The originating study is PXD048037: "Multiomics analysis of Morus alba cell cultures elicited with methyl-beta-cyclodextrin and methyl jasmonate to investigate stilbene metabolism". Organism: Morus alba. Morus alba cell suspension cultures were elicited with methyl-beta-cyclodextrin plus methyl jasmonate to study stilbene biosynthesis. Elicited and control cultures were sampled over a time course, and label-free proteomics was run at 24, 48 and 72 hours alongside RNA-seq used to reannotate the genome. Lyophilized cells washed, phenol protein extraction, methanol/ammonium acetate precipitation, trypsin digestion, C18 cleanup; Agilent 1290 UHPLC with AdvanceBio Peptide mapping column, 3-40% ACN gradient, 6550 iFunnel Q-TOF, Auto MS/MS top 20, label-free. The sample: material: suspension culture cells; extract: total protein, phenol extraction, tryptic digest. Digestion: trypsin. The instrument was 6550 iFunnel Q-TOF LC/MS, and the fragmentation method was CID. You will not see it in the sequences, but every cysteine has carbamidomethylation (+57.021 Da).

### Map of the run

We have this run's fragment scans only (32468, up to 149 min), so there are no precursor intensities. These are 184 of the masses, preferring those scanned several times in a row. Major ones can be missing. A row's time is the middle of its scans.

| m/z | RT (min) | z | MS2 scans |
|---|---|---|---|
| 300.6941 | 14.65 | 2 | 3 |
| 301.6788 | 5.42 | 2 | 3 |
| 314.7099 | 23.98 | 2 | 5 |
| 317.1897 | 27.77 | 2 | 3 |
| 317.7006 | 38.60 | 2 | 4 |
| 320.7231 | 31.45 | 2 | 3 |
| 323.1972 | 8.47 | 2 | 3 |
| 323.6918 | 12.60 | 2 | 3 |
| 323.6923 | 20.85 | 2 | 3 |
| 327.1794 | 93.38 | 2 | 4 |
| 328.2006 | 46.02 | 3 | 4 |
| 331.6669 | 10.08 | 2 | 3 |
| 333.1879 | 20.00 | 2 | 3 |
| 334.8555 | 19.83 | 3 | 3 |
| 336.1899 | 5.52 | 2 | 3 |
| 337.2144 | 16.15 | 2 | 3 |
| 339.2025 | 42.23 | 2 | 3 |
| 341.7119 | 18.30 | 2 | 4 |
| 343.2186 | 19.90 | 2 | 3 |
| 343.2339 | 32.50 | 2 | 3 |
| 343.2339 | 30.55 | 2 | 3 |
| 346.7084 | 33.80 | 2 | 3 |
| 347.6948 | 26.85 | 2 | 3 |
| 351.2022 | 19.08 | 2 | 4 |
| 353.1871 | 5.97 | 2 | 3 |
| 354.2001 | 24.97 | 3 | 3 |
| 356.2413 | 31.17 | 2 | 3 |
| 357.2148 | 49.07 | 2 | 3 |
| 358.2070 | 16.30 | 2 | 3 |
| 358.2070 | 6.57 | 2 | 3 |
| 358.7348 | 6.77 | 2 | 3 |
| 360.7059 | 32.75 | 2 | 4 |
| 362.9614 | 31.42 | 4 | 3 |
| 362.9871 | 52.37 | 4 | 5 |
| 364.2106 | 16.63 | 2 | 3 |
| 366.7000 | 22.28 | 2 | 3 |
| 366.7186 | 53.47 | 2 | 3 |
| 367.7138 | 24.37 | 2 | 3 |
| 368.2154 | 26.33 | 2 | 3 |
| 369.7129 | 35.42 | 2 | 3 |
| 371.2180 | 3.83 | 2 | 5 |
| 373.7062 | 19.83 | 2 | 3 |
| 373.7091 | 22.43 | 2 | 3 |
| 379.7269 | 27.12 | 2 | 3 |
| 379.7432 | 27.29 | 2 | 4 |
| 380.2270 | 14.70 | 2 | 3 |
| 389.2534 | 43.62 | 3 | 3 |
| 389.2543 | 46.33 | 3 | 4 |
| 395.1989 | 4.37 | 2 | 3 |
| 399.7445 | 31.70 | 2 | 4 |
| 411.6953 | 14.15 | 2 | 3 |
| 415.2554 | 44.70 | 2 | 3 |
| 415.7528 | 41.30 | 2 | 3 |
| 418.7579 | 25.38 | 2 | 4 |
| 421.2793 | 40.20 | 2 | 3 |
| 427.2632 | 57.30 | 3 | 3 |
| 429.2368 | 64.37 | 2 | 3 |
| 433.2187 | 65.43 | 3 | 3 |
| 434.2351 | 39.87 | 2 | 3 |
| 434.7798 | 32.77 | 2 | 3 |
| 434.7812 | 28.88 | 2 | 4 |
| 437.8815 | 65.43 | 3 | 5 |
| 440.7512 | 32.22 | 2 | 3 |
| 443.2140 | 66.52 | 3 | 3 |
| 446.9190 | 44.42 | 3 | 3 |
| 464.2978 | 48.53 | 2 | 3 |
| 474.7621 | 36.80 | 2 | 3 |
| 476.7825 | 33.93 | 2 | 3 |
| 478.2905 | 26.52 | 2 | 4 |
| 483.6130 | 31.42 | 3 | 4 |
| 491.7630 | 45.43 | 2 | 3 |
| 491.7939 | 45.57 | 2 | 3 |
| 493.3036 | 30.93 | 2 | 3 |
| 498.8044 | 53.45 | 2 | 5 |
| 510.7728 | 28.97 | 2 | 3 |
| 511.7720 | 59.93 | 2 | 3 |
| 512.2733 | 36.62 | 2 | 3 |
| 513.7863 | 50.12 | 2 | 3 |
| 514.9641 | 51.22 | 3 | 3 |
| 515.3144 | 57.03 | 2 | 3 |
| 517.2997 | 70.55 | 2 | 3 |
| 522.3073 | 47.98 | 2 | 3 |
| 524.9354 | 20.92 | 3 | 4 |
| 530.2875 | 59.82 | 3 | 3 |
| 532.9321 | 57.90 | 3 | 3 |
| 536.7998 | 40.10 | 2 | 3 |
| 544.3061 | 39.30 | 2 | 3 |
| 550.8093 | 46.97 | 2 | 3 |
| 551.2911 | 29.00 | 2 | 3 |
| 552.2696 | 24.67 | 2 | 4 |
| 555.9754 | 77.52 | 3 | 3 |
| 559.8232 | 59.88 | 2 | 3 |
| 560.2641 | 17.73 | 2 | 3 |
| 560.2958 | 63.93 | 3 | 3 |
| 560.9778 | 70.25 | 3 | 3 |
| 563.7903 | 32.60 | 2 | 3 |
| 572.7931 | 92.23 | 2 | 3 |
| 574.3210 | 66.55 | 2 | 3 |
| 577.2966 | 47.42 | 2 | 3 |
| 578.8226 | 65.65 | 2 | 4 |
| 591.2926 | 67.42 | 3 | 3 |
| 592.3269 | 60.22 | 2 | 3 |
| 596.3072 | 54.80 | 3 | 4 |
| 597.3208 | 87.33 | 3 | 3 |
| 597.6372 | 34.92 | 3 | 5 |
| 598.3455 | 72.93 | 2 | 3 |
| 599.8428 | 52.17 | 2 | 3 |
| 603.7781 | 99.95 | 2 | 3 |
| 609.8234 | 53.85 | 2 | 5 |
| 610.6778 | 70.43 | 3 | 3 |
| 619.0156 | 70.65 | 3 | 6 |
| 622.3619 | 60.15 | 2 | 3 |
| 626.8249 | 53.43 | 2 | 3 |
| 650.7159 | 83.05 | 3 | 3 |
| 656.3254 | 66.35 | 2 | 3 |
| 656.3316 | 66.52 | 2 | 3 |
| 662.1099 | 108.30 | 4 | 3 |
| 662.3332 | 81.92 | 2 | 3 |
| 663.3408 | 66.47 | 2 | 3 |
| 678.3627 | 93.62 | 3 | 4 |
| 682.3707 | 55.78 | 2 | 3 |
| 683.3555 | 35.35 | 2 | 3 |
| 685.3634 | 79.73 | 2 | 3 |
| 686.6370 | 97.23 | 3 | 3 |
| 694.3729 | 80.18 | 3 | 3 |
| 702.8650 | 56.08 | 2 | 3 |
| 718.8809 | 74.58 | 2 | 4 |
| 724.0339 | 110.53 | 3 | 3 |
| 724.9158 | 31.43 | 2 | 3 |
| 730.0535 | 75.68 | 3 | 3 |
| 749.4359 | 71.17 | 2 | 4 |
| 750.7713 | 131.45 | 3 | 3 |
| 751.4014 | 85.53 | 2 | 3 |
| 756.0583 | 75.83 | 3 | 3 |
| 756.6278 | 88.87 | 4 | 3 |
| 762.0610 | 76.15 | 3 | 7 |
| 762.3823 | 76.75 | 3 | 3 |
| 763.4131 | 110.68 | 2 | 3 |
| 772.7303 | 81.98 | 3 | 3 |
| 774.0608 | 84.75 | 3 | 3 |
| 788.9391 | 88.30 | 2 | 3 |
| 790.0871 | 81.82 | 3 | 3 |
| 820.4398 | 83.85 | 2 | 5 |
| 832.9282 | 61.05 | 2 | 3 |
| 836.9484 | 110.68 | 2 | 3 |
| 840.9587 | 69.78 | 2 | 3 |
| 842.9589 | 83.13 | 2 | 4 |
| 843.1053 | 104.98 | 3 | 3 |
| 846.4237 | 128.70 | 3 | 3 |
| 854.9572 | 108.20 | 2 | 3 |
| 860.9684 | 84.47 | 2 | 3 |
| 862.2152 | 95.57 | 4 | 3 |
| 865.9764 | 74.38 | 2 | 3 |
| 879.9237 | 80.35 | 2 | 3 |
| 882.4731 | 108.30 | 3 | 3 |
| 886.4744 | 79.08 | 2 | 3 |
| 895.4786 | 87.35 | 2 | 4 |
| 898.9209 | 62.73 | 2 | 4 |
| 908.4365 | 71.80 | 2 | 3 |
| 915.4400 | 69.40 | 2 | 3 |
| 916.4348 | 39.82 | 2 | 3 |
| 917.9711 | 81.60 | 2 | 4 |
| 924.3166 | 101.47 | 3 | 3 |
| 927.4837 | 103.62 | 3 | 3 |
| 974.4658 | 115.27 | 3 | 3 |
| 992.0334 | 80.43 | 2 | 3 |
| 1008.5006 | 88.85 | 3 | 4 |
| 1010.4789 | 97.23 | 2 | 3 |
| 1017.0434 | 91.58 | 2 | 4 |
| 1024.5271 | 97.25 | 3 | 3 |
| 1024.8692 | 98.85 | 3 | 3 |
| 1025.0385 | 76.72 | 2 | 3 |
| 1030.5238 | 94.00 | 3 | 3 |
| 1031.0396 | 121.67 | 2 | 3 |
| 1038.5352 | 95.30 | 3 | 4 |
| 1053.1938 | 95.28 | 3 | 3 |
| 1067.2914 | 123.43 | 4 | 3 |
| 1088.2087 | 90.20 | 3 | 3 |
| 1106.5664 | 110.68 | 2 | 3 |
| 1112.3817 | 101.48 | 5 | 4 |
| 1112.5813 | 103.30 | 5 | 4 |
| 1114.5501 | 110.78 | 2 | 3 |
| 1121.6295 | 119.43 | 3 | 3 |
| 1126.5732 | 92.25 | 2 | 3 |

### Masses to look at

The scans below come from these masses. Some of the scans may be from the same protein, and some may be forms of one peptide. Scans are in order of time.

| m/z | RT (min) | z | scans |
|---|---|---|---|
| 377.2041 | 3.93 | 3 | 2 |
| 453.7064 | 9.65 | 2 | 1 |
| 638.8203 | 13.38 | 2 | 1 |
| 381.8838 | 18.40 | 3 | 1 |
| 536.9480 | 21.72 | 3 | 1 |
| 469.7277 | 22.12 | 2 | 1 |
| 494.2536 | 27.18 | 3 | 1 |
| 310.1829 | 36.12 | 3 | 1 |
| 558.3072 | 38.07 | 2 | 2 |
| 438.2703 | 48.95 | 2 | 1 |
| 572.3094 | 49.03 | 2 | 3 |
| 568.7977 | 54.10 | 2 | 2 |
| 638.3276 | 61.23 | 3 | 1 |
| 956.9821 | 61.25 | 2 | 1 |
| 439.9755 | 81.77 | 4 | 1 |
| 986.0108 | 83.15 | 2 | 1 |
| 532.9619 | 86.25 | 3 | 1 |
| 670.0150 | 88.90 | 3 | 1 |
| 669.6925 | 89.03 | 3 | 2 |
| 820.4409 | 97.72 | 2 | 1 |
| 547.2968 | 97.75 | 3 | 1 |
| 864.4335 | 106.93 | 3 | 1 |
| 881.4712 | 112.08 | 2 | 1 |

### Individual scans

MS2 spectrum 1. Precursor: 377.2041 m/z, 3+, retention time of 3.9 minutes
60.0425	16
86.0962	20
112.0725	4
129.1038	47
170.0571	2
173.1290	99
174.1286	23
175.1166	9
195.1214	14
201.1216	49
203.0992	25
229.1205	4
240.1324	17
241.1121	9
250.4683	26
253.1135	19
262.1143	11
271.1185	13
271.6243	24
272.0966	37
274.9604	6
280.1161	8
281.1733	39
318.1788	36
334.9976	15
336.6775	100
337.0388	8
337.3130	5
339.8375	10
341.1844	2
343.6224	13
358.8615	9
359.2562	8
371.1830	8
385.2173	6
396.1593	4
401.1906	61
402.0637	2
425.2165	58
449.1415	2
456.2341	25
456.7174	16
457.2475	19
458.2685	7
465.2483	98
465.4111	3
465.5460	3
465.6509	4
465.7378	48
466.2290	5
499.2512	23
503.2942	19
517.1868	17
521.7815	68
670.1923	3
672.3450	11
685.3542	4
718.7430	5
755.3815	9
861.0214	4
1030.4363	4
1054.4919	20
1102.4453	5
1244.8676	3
Assignments: [(175.1166, "y1+"), (672.3450, "y5+"), (336.6775, "y5++"), (401.1906, "y6++"), (465.2483, "y7++"), (521.7815, "y8++"), (201.1216, "b2+"), (458.2685, "b4+"), (456.2341, "y7-H2O++"), (173.1290, "a2+"), (86.0962, "imm(L/I)")]
Ranking:
#1 SLKEPERDR [0.95]
Protein: 60S ribosomal protein L12 (L484_007651, W9R6G5, Morus notabilis)

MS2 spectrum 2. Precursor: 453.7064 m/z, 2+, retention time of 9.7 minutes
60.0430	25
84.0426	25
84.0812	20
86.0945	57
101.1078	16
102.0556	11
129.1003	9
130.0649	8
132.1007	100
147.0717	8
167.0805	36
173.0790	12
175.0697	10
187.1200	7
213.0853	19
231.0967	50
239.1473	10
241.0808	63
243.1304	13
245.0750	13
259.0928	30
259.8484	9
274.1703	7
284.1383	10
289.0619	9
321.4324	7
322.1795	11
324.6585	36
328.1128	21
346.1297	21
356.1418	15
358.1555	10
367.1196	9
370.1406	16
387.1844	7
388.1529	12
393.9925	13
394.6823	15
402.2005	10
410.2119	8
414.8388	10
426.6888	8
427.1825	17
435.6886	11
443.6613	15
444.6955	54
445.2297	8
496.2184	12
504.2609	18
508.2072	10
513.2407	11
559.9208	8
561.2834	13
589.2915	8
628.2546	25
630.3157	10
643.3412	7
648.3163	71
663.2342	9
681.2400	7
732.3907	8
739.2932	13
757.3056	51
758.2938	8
Assignments: [(132.1007, "y1+"), (504.2609, "y4+"), (561.2834, "y5+"), (648.3163, "y6+"), (324.6585, "y6++"), (259.0928, "b2+"), (346.1297, "b3+"), (388.1529, "b7++"), (243.1304, "y2-H2O+"), (358.1555, "y3-H2O+"), (630.3157, "y6-H2O+"), (241.0808, "b2-H2O+"), (328.1128, "b3-H2O+"), (628.2546, "b6-H2O+"), (757.3056, "b7-H2O+"), (758.2938, "b7-NH3+"), (102.0556, "a1+"), (231.0967, "a2+"), (444.6955, "p-H2O++"), (245.0750, "internal DE"), (60.0430, "imm(S)"), (84.0426, "imm(E-H2O)"), (84.0812, "imm(K-NH3)"), (86.0945, "imm(L/I)"), (101.1078, "imm(K)")]
Ranking:
#1 EESGKDEL [0.85]
#2 something unlisted [0.15]
Protein: Protein disulfide-isomerase (L484_013361, W9R743, Morus notabilis)

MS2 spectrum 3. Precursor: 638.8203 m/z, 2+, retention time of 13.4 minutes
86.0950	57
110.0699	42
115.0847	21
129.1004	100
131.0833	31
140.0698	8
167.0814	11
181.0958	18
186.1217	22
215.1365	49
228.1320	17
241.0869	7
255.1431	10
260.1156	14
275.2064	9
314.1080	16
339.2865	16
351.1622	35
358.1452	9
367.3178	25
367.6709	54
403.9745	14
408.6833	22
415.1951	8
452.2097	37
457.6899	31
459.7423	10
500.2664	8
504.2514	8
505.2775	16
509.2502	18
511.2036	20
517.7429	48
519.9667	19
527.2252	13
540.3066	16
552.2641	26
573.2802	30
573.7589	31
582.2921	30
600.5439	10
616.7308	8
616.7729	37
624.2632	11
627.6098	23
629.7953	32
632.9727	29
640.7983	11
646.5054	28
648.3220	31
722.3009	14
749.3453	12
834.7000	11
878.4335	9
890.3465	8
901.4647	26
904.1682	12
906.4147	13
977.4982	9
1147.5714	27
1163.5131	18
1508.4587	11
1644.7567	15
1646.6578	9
Assignments: [(648.3220, "y6+"), (906.4147, "y8+"), (500.2664, "b4+"), (901.4647, "b8+"), (573.2802, "b10++"), (509.2502, "y9-NH3++"), (573.7589, "y10-NH3++"), (215.1365, "a2+"), (86.0950, "imm(L/I)")]
Ranking:
#1 IEKEESGKDEL [0.95]
Protein: Protein disulfide-isomerase (L484_013361, W9R743, Morus notabilis)

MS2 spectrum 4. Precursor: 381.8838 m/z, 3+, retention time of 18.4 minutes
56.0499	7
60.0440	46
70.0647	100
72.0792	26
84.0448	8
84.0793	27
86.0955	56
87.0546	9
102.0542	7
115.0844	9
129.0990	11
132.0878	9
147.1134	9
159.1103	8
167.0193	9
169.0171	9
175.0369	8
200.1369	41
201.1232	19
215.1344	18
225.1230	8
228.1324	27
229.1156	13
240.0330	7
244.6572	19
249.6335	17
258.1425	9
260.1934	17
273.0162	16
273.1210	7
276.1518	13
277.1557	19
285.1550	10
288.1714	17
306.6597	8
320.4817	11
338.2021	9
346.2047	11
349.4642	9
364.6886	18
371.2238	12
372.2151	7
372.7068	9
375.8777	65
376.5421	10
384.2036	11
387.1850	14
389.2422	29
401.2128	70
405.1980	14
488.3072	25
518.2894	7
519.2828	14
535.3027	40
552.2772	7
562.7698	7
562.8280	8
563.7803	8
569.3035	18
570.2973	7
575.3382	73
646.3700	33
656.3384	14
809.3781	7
Assignments: [(147.1134, "y1+"), (260.1934, "y2+"), (389.2422, "y3+"), (488.3072, "y4+"), (244.6572, "y4++"), (575.3382, "y5+"), (288.1714, "y5++"), (646.3700, "y6+"), (372.2151, "y7++"), (401.2128, "b4+"), (249.6335, "b5++"), (569.3035, "b6+"), (285.1550, "b6++"), (656.3384, "b7+"), (371.2238, "y3-H2O+"), (552.2772, "b6-NH3+"), (276.1518, "b6-H2O++"), (375.8777, "p-H2O+++"), (201.1232, "internal VE-CO"), (229.1156, "internal VE"), (258.1425, "internal ASV"), (273.1210, "internal QSG"), (387.1850, "internal ASVE"), (60.0440, "imm(S)"), (70.0647, "imm(P)"), (72.0792, "imm(V)"), (84.0448, "imm(E-H2O)"), (84.0793, "imm(K-NH3)"), (86.0955, "imm(L/I)"), (102.0542, "imm(E)")]
Ranking:
#1 KQSGPASVEIK [0.99]
Protein: Protein disulfide-isomerase (L484_013361, W9R743, Morus notabilis)

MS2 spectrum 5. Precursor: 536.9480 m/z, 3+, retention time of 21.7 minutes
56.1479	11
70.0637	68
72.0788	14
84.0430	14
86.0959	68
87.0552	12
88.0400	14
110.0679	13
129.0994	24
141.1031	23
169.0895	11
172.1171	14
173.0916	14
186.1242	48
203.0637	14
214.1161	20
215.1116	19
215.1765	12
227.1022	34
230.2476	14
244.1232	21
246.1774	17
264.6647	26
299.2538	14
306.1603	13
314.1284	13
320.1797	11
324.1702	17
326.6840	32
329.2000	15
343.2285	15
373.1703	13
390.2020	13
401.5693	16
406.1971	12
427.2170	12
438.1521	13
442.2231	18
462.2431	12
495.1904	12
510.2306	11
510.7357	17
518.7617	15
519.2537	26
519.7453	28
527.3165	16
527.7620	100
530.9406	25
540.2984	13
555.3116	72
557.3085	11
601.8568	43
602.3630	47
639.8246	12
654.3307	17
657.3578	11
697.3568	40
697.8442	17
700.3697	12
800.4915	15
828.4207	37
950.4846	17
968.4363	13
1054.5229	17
Assignments: [(246.1774, "y2+"), (343.2285, "y3+"), (700.3697, "y6+"), (828.4207, "y7+"), (1054.5229, "y9+"), (527.7620, "y9++"), (697.3568, "y12++"), (173.0916, "b3++"), (442.2231, "b4+"), (555.3116, "b5+"), (326.6840, "b6++"), (406.1971, "y7-NH3++"), (518.7617, "y9-H2O++"), (519.2537, "y9-NH3++"), (527.3165, "a5+"), (530.9406, "p-H2O+++"), (227.1022, "internal EP"), (427.2170, "internal SEPI"), (70.0637, "imm(P)"), (72.0788, "imm(V)"), (84.0430, "imm(E-H2O)"), (86.0959, "imm(L/I)"), (87.0552, "imm(N)")]
Ranking:
#1 KSEPIPEQNNEPVK [0.99]
Protein: Protein disulfide-isomerase (L484_013361, W9R743, Morus notabilis)

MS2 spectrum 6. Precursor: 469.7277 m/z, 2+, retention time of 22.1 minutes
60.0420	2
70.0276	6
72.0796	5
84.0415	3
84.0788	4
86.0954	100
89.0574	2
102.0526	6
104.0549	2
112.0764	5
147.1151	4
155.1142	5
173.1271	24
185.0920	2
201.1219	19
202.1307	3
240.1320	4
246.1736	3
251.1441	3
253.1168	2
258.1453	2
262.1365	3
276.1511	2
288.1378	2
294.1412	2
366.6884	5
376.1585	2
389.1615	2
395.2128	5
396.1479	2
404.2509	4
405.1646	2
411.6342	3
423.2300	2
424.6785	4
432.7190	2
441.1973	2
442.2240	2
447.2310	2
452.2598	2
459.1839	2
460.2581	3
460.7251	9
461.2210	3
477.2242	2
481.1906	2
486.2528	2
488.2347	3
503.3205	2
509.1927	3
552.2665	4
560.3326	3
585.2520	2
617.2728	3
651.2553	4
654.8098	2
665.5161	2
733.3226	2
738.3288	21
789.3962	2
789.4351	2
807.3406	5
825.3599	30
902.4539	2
Assignments: [(147.1151, "y1+"), (276.1511, "y2+"), (423.2300, "y3+"), (552.2665, "y4+"), (738.3288, "y6+"), (825.3599, "y7+"), (201.1219, "b2+"), (258.1453, "b3+"), (807.3406, "y7-H2O+"), (240.1320, "b3-H2O+"), (173.1271, "a2+"), (460.7251, "p-H2O++"), (461.2210, "p-NH3++"), (86.0954, "imm(L/I)")]
Ranking:
#1 LSGEEFEK [0.99]
Protein: Protein disulfide-isomerase (L484_013361, W9R743, Morus notabilis)

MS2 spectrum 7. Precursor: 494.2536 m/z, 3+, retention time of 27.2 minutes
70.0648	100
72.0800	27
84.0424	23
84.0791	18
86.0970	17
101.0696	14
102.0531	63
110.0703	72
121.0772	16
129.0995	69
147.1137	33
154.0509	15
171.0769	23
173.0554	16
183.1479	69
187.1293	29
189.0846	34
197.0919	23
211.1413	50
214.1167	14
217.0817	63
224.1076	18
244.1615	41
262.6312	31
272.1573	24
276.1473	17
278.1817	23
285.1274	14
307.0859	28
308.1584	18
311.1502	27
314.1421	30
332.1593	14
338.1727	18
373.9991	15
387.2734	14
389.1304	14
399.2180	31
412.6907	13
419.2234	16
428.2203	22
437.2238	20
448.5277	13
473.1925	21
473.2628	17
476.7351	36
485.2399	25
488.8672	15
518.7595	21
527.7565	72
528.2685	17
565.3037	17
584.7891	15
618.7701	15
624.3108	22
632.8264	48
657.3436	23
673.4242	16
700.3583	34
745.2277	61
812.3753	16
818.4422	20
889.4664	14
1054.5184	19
Relative to scan 5, this peptide measures about 128.08 Da lighter. The peaks in common include scan 5's y6+, y9+ and y9++.
Assignments: [(147.1137, "y1+"), (700.3583, "y6+"), (1054.5184, "y9+"), (527.7565, "y9++"), (632.8264, "y11++"), (217.0817, "b2+"), (518.7595, "y9-H2O++"), (624.3108, "y11-NH3++"), (189.0846, "a2+"), (70.0648, "imm(P)"), (72.0800, "imm(V)"), (84.0791, "imm(K-NH3)"), (86.0970, "imm(L/I)"), (101.0696, "imm(Q)"), (102.0531, "imm(E)")]
Ranking:
#1 SEPIPEQNNEPVK [0.80]
#2 something unlisted [0.20]
Protein: Protein disulfide-isomerase (L484_013361, W9R743, Morus notabilis), if the peptide is right

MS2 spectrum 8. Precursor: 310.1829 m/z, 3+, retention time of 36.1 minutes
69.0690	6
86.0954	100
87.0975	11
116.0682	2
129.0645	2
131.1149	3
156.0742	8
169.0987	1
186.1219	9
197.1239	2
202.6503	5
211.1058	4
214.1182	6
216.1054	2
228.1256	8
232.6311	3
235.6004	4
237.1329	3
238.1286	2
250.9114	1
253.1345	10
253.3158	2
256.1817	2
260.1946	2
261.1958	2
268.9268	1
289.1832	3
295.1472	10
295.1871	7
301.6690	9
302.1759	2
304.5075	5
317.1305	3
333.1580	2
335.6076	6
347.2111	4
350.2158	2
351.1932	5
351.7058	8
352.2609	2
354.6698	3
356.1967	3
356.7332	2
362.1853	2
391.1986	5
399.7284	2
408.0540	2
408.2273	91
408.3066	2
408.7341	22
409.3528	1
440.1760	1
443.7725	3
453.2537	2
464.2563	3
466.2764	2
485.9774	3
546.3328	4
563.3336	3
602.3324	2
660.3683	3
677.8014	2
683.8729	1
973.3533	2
Assignments: [(156.0742, "y1+"), (602.3324, "y5+"), (301.6690, "y5++"), (408.2273, "y7++"), (464.2563, "b4+"), (232.6311, "b4++"), (211.1058, "b2-NH3+"), (304.5075, "p-NH3+++"), (197.1239, "internal VP"), (237.1329, "internal VH"), (350.2158, "internal VHL"), (86.0954, "imm(L/I)"), (87.0975, "imm(L/I) isotope")]
Ranking:
#1 INVHLVPH [0.85]
#2 something unlisted [0.15]
Protein: alpha-mannosidase (L484_008682, W9R0T3, Morus notabilis)

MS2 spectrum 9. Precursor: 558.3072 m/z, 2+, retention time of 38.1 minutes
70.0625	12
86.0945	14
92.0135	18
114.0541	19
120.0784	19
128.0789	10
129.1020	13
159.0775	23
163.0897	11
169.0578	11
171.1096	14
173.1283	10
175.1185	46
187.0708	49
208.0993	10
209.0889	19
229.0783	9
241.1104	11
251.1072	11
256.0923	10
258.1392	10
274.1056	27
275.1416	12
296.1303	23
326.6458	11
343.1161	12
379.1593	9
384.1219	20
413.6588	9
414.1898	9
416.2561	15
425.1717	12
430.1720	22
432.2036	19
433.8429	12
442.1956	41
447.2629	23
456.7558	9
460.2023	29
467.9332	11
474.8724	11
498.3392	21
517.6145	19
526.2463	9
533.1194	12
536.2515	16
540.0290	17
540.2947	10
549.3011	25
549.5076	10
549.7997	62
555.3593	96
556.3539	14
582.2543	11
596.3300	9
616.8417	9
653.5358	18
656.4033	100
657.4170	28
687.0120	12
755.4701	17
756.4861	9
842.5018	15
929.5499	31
Assignments: [(175.1185, "y1+"), (498.3392, "y4+"), (555.3593, "y5+"), (656.4033, "y6+"), (755.4701, "y7+"), (842.5018, "y8+"), (929.5499, "y9+"), (187.0708, "b2+"), (274.1056, "b3+"), (460.2023, "b5+"), (456.7558, "y9-NH3++"), (169.0578, "b2-H2O+"), (256.0923, "b3-H2O+"), (442.1956, "b5-H2O+"), (159.0775, "a2+"), (549.3011, "p-H2O++"), (549.7997, "p-NH3++"), (70.0625, "imm(P)"), (86.0945, "imm(L/I)")]
Ranking:
#1 GESSVTGPLIR [0.99]
Protein: Protein disulfide-isomerase (L484_013361, W9R743, Morus notabilis)

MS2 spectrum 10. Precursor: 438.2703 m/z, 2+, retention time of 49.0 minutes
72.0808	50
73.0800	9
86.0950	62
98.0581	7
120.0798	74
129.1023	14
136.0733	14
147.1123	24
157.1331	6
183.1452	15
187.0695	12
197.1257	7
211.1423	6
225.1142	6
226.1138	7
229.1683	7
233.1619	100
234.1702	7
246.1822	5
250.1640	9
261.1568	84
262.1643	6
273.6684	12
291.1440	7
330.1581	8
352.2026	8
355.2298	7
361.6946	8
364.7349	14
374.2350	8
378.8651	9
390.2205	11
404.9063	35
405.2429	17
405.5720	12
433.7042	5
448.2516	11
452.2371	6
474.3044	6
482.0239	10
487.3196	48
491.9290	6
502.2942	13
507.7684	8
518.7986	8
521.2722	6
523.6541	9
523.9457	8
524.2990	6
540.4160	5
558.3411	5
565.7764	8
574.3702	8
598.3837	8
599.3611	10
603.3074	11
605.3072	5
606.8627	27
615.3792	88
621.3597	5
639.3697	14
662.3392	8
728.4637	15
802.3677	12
Assignments: [(147.1123, "y1+"), (246.1822, "y2+"), (374.2350, "y3+"), (487.3196, "y4+"), (615.3792, "y5+"), (728.4637, "y6+"), (364.7349, "y6++"), (261.1568, "b2+"), (502.2942, "b4+"), (129.1023, "y1-H2O+"), (233.1619, "a2+"), (474.3044, "a4+"), (355.2298, "internal LQL"), (72.0808, "imm(V)"), (86.0950, "imm(L/I)"), (120.0798, "imm(F)")]
Ranking:
#1 FLQLQVK [0.99]
Protein: BHLH domain-containing protein (L484_002940, W9QTC8, Morus notabilis)

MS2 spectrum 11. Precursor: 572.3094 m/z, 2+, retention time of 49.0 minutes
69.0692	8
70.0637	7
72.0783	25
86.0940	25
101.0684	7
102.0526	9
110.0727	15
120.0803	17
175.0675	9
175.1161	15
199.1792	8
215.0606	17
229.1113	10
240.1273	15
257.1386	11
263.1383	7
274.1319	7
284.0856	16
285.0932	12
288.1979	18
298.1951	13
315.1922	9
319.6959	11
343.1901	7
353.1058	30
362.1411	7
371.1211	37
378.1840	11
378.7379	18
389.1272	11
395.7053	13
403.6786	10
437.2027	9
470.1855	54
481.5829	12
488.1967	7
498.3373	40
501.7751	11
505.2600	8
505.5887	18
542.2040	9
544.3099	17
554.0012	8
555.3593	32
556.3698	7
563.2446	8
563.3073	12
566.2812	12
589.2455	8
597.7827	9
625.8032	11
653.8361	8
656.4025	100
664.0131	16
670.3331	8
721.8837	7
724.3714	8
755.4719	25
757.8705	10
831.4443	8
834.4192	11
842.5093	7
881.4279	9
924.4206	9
Compared with scan 9, the neutral mass is about 28.00 Da heavier. The peaks in common include scan 9's y1+, y4+, y5+, y6+, y7+ and y8+. Moved by the same mass: scan 9's b5+ to 488.1967.
Assignments: [(175.1161, "y1+"), (288.1979, "y2+"), (498.3373, "y4+"), (555.3593, "y5+"), (656.4025, "y6+"), (755.4719, "y7+"), (842.5093, "y8+"), (389.1272, "b4+"), (488.1967, "b5+"), (589.2455, "b6+"), (319.6959, "y6-H2O++"), (284.0856, "b3-H2O+"), (371.1211, "b4-H2O+"), (470.1855, "b5-H2O+"), (563.3073, "p-H2O++"), (70.0637, "imm(P)"), (72.0783, "imm(V)"), (86.0940, "imm(L/I)")]
Ranking:
#1 [Formyl]-GESSVTGPLIR [0.90]
Protein: Protein disulfide-isomerase (L484_013361, W9R743, Morus notabilis)

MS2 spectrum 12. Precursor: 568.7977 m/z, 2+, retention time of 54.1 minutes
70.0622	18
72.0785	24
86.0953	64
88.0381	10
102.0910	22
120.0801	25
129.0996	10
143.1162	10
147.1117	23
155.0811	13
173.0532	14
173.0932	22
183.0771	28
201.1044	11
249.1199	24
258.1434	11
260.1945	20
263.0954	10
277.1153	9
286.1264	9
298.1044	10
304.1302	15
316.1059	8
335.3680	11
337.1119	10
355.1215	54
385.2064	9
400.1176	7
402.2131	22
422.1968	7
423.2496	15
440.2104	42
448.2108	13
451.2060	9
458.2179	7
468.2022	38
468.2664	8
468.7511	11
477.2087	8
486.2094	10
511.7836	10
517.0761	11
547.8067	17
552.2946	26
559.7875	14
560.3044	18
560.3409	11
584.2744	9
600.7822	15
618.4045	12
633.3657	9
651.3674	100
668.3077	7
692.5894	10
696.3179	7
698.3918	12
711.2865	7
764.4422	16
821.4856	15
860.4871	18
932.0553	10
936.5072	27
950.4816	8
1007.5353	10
Assignments: [(147.1117, "y1+"), (260.1945, "y2+"), (552.2946, "y4+"), (651.3674, "y5+"), (764.4422, "y6+"), (936.5072, "y8+"), (468.7511, "y8++"), (1007.5353, "y9+"), (486.2094, "b5+"), (129.0996, "y1-H2O+"), (183.0771, "b2-H2O+"), (298.1044, "b3-H2O+"), (355.1215, "b4-H2O+"), (468.2022, "b5-H2O+"), (696.3179, "b7-H2O+"), (173.0932, "a2+"), (458.2179, "a5+"), (559.7875, "p-H2O++"), (173.0532, "internal DG"), (385.2064, "internal DGIV"), (72.0785, "imm(V)"), (86.0953, "imm(L/I)"), (88.0381, "imm(D)")]
Ranking:
#1 EADGIVEYLK [0.99]
Protein: Protein disulfide-isomerase (L484_013361, W9R743, Morus notabilis)

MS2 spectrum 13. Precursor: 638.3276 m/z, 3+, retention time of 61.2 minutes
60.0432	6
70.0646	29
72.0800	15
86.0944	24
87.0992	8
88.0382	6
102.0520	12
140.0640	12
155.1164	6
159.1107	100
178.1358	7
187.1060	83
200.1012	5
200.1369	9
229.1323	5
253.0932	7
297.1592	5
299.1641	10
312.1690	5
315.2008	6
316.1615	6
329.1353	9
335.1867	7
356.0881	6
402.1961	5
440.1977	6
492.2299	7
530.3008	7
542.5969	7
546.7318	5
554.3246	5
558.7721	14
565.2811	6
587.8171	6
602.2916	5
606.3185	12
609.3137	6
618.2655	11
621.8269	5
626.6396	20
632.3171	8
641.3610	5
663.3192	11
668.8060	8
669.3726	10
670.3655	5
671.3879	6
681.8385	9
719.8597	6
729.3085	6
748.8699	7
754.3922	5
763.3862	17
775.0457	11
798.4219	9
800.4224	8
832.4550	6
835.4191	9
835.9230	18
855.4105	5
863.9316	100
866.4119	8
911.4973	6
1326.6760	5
Assignments: [(312.1690, "y2+"), (669.3726, "y5+"), (798.4219, "y6+"), (911.4973, "y7+"), (606.3185, "y10++"), (663.3192, "y11++"), (719.8597, "y12++"), (763.3862, "y13++"), (835.4191, "y15++"), (863.9316, "y16++"), (187.1060, "b2+"), (754.3922, "y13-H2O++"), (855.4105, "y16-NH3++"), (60.0432, "a1+"), (159.1107, "a2+"), (632.3171, "p-H2O+++"), (402.1961, "internal SSLN"), (72.0800, "imm(V)"), (86.0944, "imm(L/I)"), (88.0382, "imm(D)"), (835.9230, "y15++ isotope")]
Ranking:
#1 SVGGSSLNDGQIELMLHR [0.90]
Protein: alpha-mannosidase (L484_008682, W9R0T3, Morus notabilis)

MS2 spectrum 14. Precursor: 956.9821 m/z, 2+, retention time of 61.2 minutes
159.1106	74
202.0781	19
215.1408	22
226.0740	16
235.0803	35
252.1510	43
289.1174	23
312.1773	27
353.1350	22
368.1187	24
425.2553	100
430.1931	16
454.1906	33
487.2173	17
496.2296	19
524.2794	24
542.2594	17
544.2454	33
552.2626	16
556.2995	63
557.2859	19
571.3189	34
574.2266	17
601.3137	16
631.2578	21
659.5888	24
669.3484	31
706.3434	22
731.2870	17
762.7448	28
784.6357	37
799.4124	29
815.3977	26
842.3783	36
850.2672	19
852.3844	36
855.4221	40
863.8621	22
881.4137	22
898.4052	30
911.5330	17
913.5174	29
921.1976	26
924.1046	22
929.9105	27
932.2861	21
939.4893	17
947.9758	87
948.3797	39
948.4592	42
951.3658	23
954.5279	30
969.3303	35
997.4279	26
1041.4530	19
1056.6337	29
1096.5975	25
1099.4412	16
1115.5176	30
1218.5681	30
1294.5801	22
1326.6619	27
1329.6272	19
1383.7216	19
Assignments: [(312.1773, "y2+"), (425.2553, "y3+"), (556.2995, "y4+"), (1096.5975, "y9+"), (1115.5176, "b12+"), (855.4221, "y16-NH3++"), (159.1106, "a2+"), (947.9758, "p-H2O++"), (948.4592, "p-NH3++"), (430.1931, "internal SLND")]
Ranking:
#1 SVGGSSLNDGQIELMLHR [0.90]
Protein: alpha-mannosidase (L484_008682, W9R0T3, Morus notabilis)

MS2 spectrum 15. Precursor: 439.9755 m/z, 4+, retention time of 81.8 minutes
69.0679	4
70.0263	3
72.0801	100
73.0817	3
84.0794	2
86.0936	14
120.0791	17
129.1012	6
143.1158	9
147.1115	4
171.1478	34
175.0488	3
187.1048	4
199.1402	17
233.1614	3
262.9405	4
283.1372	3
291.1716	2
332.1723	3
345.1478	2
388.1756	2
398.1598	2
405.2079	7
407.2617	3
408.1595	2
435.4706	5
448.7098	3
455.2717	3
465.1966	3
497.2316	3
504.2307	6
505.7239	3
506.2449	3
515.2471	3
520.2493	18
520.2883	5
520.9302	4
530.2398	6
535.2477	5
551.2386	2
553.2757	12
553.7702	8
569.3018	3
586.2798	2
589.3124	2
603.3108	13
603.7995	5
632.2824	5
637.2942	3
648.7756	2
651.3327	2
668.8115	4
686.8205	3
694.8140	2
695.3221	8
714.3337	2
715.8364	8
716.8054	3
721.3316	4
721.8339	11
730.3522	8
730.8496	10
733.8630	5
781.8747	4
Assignments: [(147.1115, "y1+"), (291.1716, "y3+"), (405.2079, "y4+"), (651.3327, "y6+"), (530.2398, "y9++"), (637.2942, "y11++"), (694.8140, "y12++"), (730.3522, "y13++"), (199.1402, "b2+"), (129.1012, "y1-H2O+"), (187.1048, "y2-NH3+"), (388.1756, "y4-NH3+"), (535.2477, "y5-NH3+"), (721.3316, "y13-H2O++"), (721.8339, "y13-NH3++"), (171.1478, "a2+"), (435.4706, "p-H2O++++"), (72.0801, "imm(V)"), (84.0794, "imm(K-NH3)"), (86.0936, "imm(L/I)"), (120.0791, "imm(F)"), (730.8496, "y13++ isotope")]
Ranking:
#1 VVVADTLQEIVFNSGK + a calcium ion in place of two protons (+37.947 Da) (site open) [0.40]
#2 something unlisted [0.60]
Protein: Protein disulfide-isomerase (L484_013361, W9R743, Morus notabilis), if the peptide is right

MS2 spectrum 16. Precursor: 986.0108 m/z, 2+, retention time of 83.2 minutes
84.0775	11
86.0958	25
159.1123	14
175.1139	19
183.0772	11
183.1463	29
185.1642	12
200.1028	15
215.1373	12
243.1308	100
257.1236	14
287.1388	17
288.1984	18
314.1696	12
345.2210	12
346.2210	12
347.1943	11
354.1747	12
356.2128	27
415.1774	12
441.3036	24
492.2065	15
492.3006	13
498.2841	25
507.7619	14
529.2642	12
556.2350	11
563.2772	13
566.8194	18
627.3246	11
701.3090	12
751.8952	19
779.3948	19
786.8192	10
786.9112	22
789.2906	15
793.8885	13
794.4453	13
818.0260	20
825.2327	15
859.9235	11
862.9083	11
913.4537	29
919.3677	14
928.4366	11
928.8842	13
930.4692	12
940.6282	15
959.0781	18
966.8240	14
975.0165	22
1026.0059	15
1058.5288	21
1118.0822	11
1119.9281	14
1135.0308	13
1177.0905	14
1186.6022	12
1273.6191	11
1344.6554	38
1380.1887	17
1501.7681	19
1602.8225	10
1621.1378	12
Assignments: [(175.1139, "y1+"), (288.1984, "y2+"), (345.2210, "y3+"), (492.3006, "y4+"), (930.4692, "y7+"), (1058.5288, "y9+"), (1186.6022, "y10+"), (1273.6191, "y11+"), (1344.6554, "y12+"), (793.8885, "y14++"), (498.2841, "b5+"), (627.3246, "b6+"), (913.4537, "b9+"), (185.1642, "a2+"), (257.1236, "internal QGA"), (314.1696, "internal LEA"), (415.1774, "internal GDLE"), (86.0958, "imm(L/I)")]
Ranking:
#1 LVGDLEASQGAFQYFGLR [0.90]
Protein: Protein disulfide-isomerase (L484_013361, W9R743, Morus notabilis)

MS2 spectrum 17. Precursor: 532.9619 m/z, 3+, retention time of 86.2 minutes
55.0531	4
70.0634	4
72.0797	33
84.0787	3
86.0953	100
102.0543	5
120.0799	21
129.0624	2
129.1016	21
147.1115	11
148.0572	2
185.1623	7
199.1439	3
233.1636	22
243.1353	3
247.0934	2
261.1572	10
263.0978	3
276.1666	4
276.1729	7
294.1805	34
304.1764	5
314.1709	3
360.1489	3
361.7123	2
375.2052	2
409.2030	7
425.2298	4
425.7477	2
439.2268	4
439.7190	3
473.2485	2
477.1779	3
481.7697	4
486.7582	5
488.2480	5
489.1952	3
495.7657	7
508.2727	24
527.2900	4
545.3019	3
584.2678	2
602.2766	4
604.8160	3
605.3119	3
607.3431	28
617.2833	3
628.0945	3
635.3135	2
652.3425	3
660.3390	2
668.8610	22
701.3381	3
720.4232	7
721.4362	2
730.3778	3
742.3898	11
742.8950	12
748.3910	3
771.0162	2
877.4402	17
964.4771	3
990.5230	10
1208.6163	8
Assignments: [(147.1115, "y1+"), (294.1805, "y2+"), (409.2030, "y3+"), (508.2727, "y4+"), (607.3431, "y5+"), (304.1764, "y5++"), (720.4232, "y6+"), (425.2298, "y7++"), (964.4771, "y8+"), (1208.6163, "y10+"), (604.8160, "y10++"), (668.8610, "y11++"), (742.3898, "y12++"), (261.1572, "b2+"), (748.3910, "b6+"), (877.4402, "b7+"), (439.2268, "b7++"), (990.5230, "b8+"), (495.7657, "b8++"), (545.3019, "b9++"), (652.3425, "b11++"), (129.1016, "y1-H2O+"), (276.1666, "y2-H2O+"), (660.3390, "y11-NH3++"), (730.3778, "b6-H2O+"), (486.7582, "b8-H2O++"), (233.1636, "a2+"), (527.2900, "p-NH3+++"), (199.1439, "internal VV"), (314.1709, "internal VVD"), (488.2480, "internal KPFD"), (489.1952, "internal PFDE"), (602.2766, "internal PFDEL"), (70.0634, "imm(P)"), (72.0797, "imm(V)"), (86.0953, "imm(L/I)"), (102.0543, "imm(E)"), (120.0799, "imm(F)"), (605.3119, "y10++ isotope"), (742.8950, "y12++ isotope")]
Ranking:
#1 LFKPFDELVVDFK [0.99]
Protein: Protein disulfide-isomerase (L484_013361, W9R743, Morus notabilis)

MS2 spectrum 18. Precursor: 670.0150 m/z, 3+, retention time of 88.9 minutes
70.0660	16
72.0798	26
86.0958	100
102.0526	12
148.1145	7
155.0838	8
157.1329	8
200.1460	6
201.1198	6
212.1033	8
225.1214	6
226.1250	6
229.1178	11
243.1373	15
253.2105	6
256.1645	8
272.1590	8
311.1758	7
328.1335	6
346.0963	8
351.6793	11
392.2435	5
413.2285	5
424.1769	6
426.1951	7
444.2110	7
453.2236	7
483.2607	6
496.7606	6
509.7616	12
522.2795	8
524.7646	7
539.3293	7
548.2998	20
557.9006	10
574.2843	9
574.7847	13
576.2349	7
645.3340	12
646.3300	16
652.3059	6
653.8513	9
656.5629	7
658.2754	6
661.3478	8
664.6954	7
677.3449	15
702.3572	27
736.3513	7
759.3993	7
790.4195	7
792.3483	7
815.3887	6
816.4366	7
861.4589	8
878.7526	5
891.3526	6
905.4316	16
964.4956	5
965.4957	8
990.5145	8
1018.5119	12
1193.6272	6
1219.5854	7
Assignments: [(645.3340, "y5+"), (702.3572, "y6+"), (351.6793, "y6++"), (522.2795, "y9++"), (212.1033, "b3+"), (311.1758, "b4+"), (426.1951, "b5+"), (652.3059, "b7+"), (965.4957, "b10+"), (1193.6272, "b12+"), (70.0660, "imm(P)"), (72.0798, "imm(V)"), (86.0958, "imm(L/I)")]
Ranking:
#1 GGPVDPQ[Deamidated]TLVVELGPMEIR [0.35]
#2 something unlisted [0.65]
Protein: alpha-mannosidase (L484_008682, W9R0T3, Morus notabilis), if the peptide is right

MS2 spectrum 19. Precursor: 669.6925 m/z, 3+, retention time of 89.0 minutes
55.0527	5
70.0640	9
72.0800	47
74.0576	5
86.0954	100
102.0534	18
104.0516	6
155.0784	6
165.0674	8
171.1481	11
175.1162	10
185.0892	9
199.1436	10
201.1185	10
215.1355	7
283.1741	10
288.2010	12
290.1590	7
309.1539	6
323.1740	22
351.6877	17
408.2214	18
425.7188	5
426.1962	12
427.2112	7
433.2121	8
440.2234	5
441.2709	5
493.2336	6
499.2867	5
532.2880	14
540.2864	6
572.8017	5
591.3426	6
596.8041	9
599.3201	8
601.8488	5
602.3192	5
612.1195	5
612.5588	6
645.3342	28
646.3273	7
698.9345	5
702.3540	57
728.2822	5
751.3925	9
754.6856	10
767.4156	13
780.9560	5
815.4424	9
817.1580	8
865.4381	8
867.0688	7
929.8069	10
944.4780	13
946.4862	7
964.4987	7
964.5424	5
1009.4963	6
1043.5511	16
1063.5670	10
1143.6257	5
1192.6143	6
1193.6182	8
Assignments: [(175.1162, "y1+"), (288.2010, "y2+"), (645.3342, "y5+"), (323.1740, "y5++"), (702.3540, "y6+"), (351.6877, "y6++"), (815.4424, "y7+"), (408.2214, "y7++"), (944.4780, "y8+"), (1043.5511, "y9+"), (599.3201, "y16+++"), (426.1962, "b5+"), (865.4381, "b9+"), (964.4987, "b10+"), (1063.5670, "b11+"), (1192.6143, "b12+"), (946.4862, "b10-H2O+"), (171.1481, "internal VV-CO"), (199.1436, "internal VV"), (215.1355, "internal TL"), (441.2709, "internal LVVE"), (70.0640, "imm(P)"), (72.0800, "imm(V)"), (86.0954, "imm(L/I)"), (102.0534, "imm(E)"), (104.0516, "imm(M)"), (1193.6182, "b12+ isotope")]
Ranking:
#1 GGPVDPQTLVVELGPMEIR [0.99]
Protein: alpha-mannosidase (L484_008682, W9R0T3, Morus notabilis)

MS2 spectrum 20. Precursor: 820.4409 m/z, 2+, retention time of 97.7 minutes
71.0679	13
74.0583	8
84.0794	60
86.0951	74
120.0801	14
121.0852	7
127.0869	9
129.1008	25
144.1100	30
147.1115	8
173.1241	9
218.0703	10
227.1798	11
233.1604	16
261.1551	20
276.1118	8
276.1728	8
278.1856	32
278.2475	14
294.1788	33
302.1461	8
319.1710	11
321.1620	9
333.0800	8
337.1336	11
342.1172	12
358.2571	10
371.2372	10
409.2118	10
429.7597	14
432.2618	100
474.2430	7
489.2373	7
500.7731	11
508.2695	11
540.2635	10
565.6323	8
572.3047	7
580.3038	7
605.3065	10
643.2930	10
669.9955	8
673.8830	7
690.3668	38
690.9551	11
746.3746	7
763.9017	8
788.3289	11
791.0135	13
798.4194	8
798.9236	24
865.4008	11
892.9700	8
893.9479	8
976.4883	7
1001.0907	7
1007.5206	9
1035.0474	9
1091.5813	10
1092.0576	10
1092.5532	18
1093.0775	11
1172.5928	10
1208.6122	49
Relative to scan 17, the neutral mass is about 43.00 Da heavier. Recurring here: scan 17's b2+, y1+, y2+, y3+, y4+ and y10+. Moved by the same mass, divided by the ion's charge: scan 17's y11++ to 690.3668, y12++ to 763.9017.
Assignments: [(147.1115, "y1+"), (294.1788, "y2+"), (409.2118, "y3+"), (508.2695, "y4+"), (1208.6122, "y10+"), (690.3668, "y11++"), (763.9017, "y12++"), (261.1551, "b2+"), (432.2618, "b3+"), (129.1008, "y1-H2O+"), (474.2430, "y8-NH3++"), (233.1604, "a2+"), (84.0794, "imm(K-NH3)"), (86.0951, "imm(L/I)"), (120.0801, "imm(F)")]
Ranking:
#1 LFK[Carbamyl]PFDELVVDFK [0.90]
Protein: Protein disulfide-isomerase (L484_013361, W9R743, Morus notabilis)

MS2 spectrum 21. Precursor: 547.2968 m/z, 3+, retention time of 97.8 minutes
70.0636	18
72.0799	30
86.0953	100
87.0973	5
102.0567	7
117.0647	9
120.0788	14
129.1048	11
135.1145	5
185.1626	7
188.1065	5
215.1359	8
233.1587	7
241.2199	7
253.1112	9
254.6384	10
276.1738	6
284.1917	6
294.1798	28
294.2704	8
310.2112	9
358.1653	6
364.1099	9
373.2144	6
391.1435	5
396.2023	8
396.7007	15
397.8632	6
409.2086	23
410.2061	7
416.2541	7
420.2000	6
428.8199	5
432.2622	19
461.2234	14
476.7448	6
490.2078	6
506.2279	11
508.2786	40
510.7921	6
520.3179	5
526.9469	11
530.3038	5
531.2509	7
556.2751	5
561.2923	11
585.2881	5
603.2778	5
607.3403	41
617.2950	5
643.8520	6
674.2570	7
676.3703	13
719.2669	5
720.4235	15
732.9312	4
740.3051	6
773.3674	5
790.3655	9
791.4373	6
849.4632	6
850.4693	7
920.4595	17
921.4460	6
The same neutral mass as scan 20, in a different charge state and at about the same time. Shared peaks include that scan's b3+, y2+, y3+ and y4+.
Assignments: [(294.1798, "y2+"), (409.2086, "y3+"), (508.2786, "y4+"), (254.6384, "y4++"), (607.3403, "y5+"), (720.4235, "y6+"), (849.4632, "y7+"), (556.2751, "y9++"), (432.2622, "b3+"), (676.3703, "b5+"), (396.2023, "b6++"), (920.4595, "b7+"), (233.1587, "a2+"), (531.2509, "internal K[Carbamyl]PFD"), (70.0636, "imm(P)"), (72.0799, "imm(V)"), (86.0953, "imm(L/I)"), (120.0788, "imm(F)"), (87.0973, "imm(L/I) isotope")]
Ranking:
#1 LFK[Carbamyl]PFDELVVDFK [0.65]
#2 [Carbamyl]-LFKPFDELVVDFK [0.25]
#3 something unlisted [0.10]
Protein: Protein disulfide-isomerase (L484_013361, W9R743, Morus notabilis)

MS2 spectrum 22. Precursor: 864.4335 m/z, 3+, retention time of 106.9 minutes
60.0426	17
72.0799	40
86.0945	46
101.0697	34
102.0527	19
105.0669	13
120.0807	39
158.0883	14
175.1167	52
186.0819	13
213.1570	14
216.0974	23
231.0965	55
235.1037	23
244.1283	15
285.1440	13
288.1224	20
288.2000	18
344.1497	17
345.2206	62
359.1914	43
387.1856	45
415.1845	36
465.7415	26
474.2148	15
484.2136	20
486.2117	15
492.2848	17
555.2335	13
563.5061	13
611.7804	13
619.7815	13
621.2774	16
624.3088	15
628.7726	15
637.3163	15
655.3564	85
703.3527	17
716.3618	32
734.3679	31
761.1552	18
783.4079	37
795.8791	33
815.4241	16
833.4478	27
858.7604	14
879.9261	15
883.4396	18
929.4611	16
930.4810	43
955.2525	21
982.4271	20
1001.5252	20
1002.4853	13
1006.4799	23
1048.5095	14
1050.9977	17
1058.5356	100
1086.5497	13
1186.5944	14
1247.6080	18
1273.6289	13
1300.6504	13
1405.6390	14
Compared with scan 16, this peptide measures about 620.27 Da heavier. Shared peaks include that scan's y1+, y2+, y3+, y7+, y9+, y10+ and y11+. Shifted by that mass: that scan's b6+ to 1247.6080 (b12+ here).
Assignments: [(175.1167, "y1+"), (288.2000, "y2+"), (345.2206, "y3+"), (492.2848, "y4+"), (655.3564, "y5+"), (783.4079, "y6+"), (930.4810, "y7+"), (465.7415, "y7++"), (1001.5252, "y8+"), (1058.5356, "y9+"), (1186.5944, "y10+"), (1273.6289, "y11+"), (637.3163, "y11++"), (879.9261, "y16++"), (929.4611, "y17++"), (231.0965, "b2+"), (288.1224, "b3+"), (387.1856, "b4+"), (474.2148, "b5+"), (621.2774, "b6+"), (734.3679, "b7+"), (833.4478, "b8+"), (1247.6080, "b12+"), (1050.9977, "y19-NH3++"), (716.3618, "b7-H2O+"), (815.4241, "b8-H2O+"), (1300.6504, "b13-H2O+"), (359.1914, "a4+"), (858.7604, "p-NH3+++"), (213.1570, "internal LV"), (216.0974, "internal SQ"), (244.1283, "internal GVS"), (72.0799, "imm(V)"), (86.0945, "imm(L/I)"), (101.0697, "imm(Q)"), (120.0807, "imm(F)")]
Ranking:
#1 TEGVSFLVGDLEASQGAFQYFGLR [0.99]
Protein: Protein disulfide-isomerase (L484_013361, W9R743, Morus notabilis)

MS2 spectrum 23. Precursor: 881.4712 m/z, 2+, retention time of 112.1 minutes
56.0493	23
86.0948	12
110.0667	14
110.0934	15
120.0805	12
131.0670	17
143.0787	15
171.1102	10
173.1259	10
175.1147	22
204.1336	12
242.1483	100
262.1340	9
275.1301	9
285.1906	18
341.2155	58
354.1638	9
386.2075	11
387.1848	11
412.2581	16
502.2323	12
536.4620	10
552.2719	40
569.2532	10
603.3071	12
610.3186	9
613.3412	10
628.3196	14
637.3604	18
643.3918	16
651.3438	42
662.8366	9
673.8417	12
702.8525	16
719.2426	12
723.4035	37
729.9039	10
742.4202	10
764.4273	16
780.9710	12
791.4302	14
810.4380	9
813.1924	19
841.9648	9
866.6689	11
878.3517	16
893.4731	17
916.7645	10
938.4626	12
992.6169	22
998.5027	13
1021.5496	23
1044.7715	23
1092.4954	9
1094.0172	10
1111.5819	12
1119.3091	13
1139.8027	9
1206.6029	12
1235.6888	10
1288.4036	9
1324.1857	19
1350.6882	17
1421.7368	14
Assignments: [(204.1336, "y2+"), (552.2719, "y5+"), (651.3438, "y6+"), (764.4273, "y7+"), (893.4731, "y8+"), (1021.5496, "y9+"), (1350.6882, "y12+"), (1421.7368, "y13+"), (810.4380, "y15++"), (143.0787, "b1+"), (242.1483, "b2+"), (341.2155, "b3+"), (412.2581, "b4+"), (628.3196, "b6+"), (998.5027, "b9+"), (1111.5819, "b10+"), (702.8525, "y13-NH3++"), (610.3186, "b6-H2O+"), (723.4035, "b7-H2O+"), (387.1848, "internal VADT"), (86.0948, "imm(L/I)"), (120.0805, "imm(F)")]
Ranking:
#1 [Carbamyl]-VVVADTLQEIVFNSGK [0.90]
Protein: Protein disulfide-isomerase (L484_013361, W9R743, Morus notabilis)

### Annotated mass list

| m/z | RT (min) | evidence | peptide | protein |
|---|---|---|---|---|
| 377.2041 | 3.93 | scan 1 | SLKEPERDR | 60S ribosomal protein L12 (W9R6G5) |
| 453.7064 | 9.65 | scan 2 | EESGKDEL | Protein disulfide-isomerase (W9R743) |
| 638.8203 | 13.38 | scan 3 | IEKEESGKDEL | Protein disulfide-isomerase (W9R743) |
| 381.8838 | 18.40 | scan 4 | KQSGPASVEIK | Protein disulfide-isomerase (W9R743) |
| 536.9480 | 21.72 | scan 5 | KSEPIPEQNNEPVK | Protein disulfide-isomerase (W9R743) |
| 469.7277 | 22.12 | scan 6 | LSGEEFEK | Protein disulfide-isomerase (W9R743) |
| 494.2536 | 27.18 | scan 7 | SEPIPEQNNEPVK (uncertain) | Protein disulfide-isomerase (W9R743), if the peptide is right |
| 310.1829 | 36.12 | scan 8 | INVHLVPH | alpha-mannosidase (W9R0T3) |
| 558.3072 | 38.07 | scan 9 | GESSVTGPLIR | Protein disulfide-isomerase (W9R743) |
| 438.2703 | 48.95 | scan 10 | FLQLQVK | BHLH domain-containing protein (W9QTC8) |
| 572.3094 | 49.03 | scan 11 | [Formyl]-GESSVTGPLIR | Protein disulfide-isomerase (W9R743) |
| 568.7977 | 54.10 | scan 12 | EADGIVEYLK | Protein disulfide-isomerase (W9R743) |
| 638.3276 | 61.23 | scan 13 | SVGGSSLNDGQIELMLHR | alpha-mannosidase (W9R0T3) |
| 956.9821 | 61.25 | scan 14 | SVGGSSLNDGQIELMLHR | alpha-mannosidase (W9R0T3) |
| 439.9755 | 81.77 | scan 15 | VVVADTLQEIVFNSGK, carrying a calcium ion in place of two protons (+37.947 Da) at an undetermined site (only a guess) | Protein disulfide-isomerase (W9R743), if the peptide is right |
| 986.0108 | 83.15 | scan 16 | LVGDLEASQGAFQYFGLR | Protein disulfide-isomerase (W9R743) |
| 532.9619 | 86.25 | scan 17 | LFKPFDELVVDFK | Protein disulfide-isomerase (W9R743) |
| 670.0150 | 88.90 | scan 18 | GGPVDPQ[Deamidated]TLVVELGPMEIR (only a guess) | alpha-mannosidase (W9R0T3), if the peptide is right |
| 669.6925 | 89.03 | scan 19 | GGPVDPQTLVVELGPMEIR | alpha-mannosidase (W9R0T3) |
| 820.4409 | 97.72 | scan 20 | LFK[Carbamyl]PFDELVVDFK | Protein disulfide-isomerase (W9R743) |
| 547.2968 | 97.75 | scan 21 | LFK[Carbamyl]PFDELVVDFK (site uncertain) | Protein disulfide-isomerase (W9R743) |
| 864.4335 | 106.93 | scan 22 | TEGVSFLVGDLEASQGAFQYFGLR | Protein disulfide-isomerase (W9R743) |
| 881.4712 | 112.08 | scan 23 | [Carbamyl]-VVVADTLQEIVFNSGK | Protein disulfide-isomerase (W9R743) |

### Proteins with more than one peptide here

- Scans 2, 3, 4, 5, 6, 9, 11, 12, 16, 17, 20, 21, 22 and 23: 11 peptides of Protein disulfide-isomerase (L484_013361, W9R743, Morus notabilis). These scans cover residues 127-147, 170-177, 203-226, 296-319, 363-392 and 492-502 of its 502 residues. Scans 7 and 15 may belong here too.
- Scans 8, 13, 14 and 19: 3 peptides of alpha-mannosidase (L484_008682, W9R0T3, Morus notabilis). These scans cover residues 32-39, 668-685 and 859-877 of its 891 residues. Scan 18 may belong here too.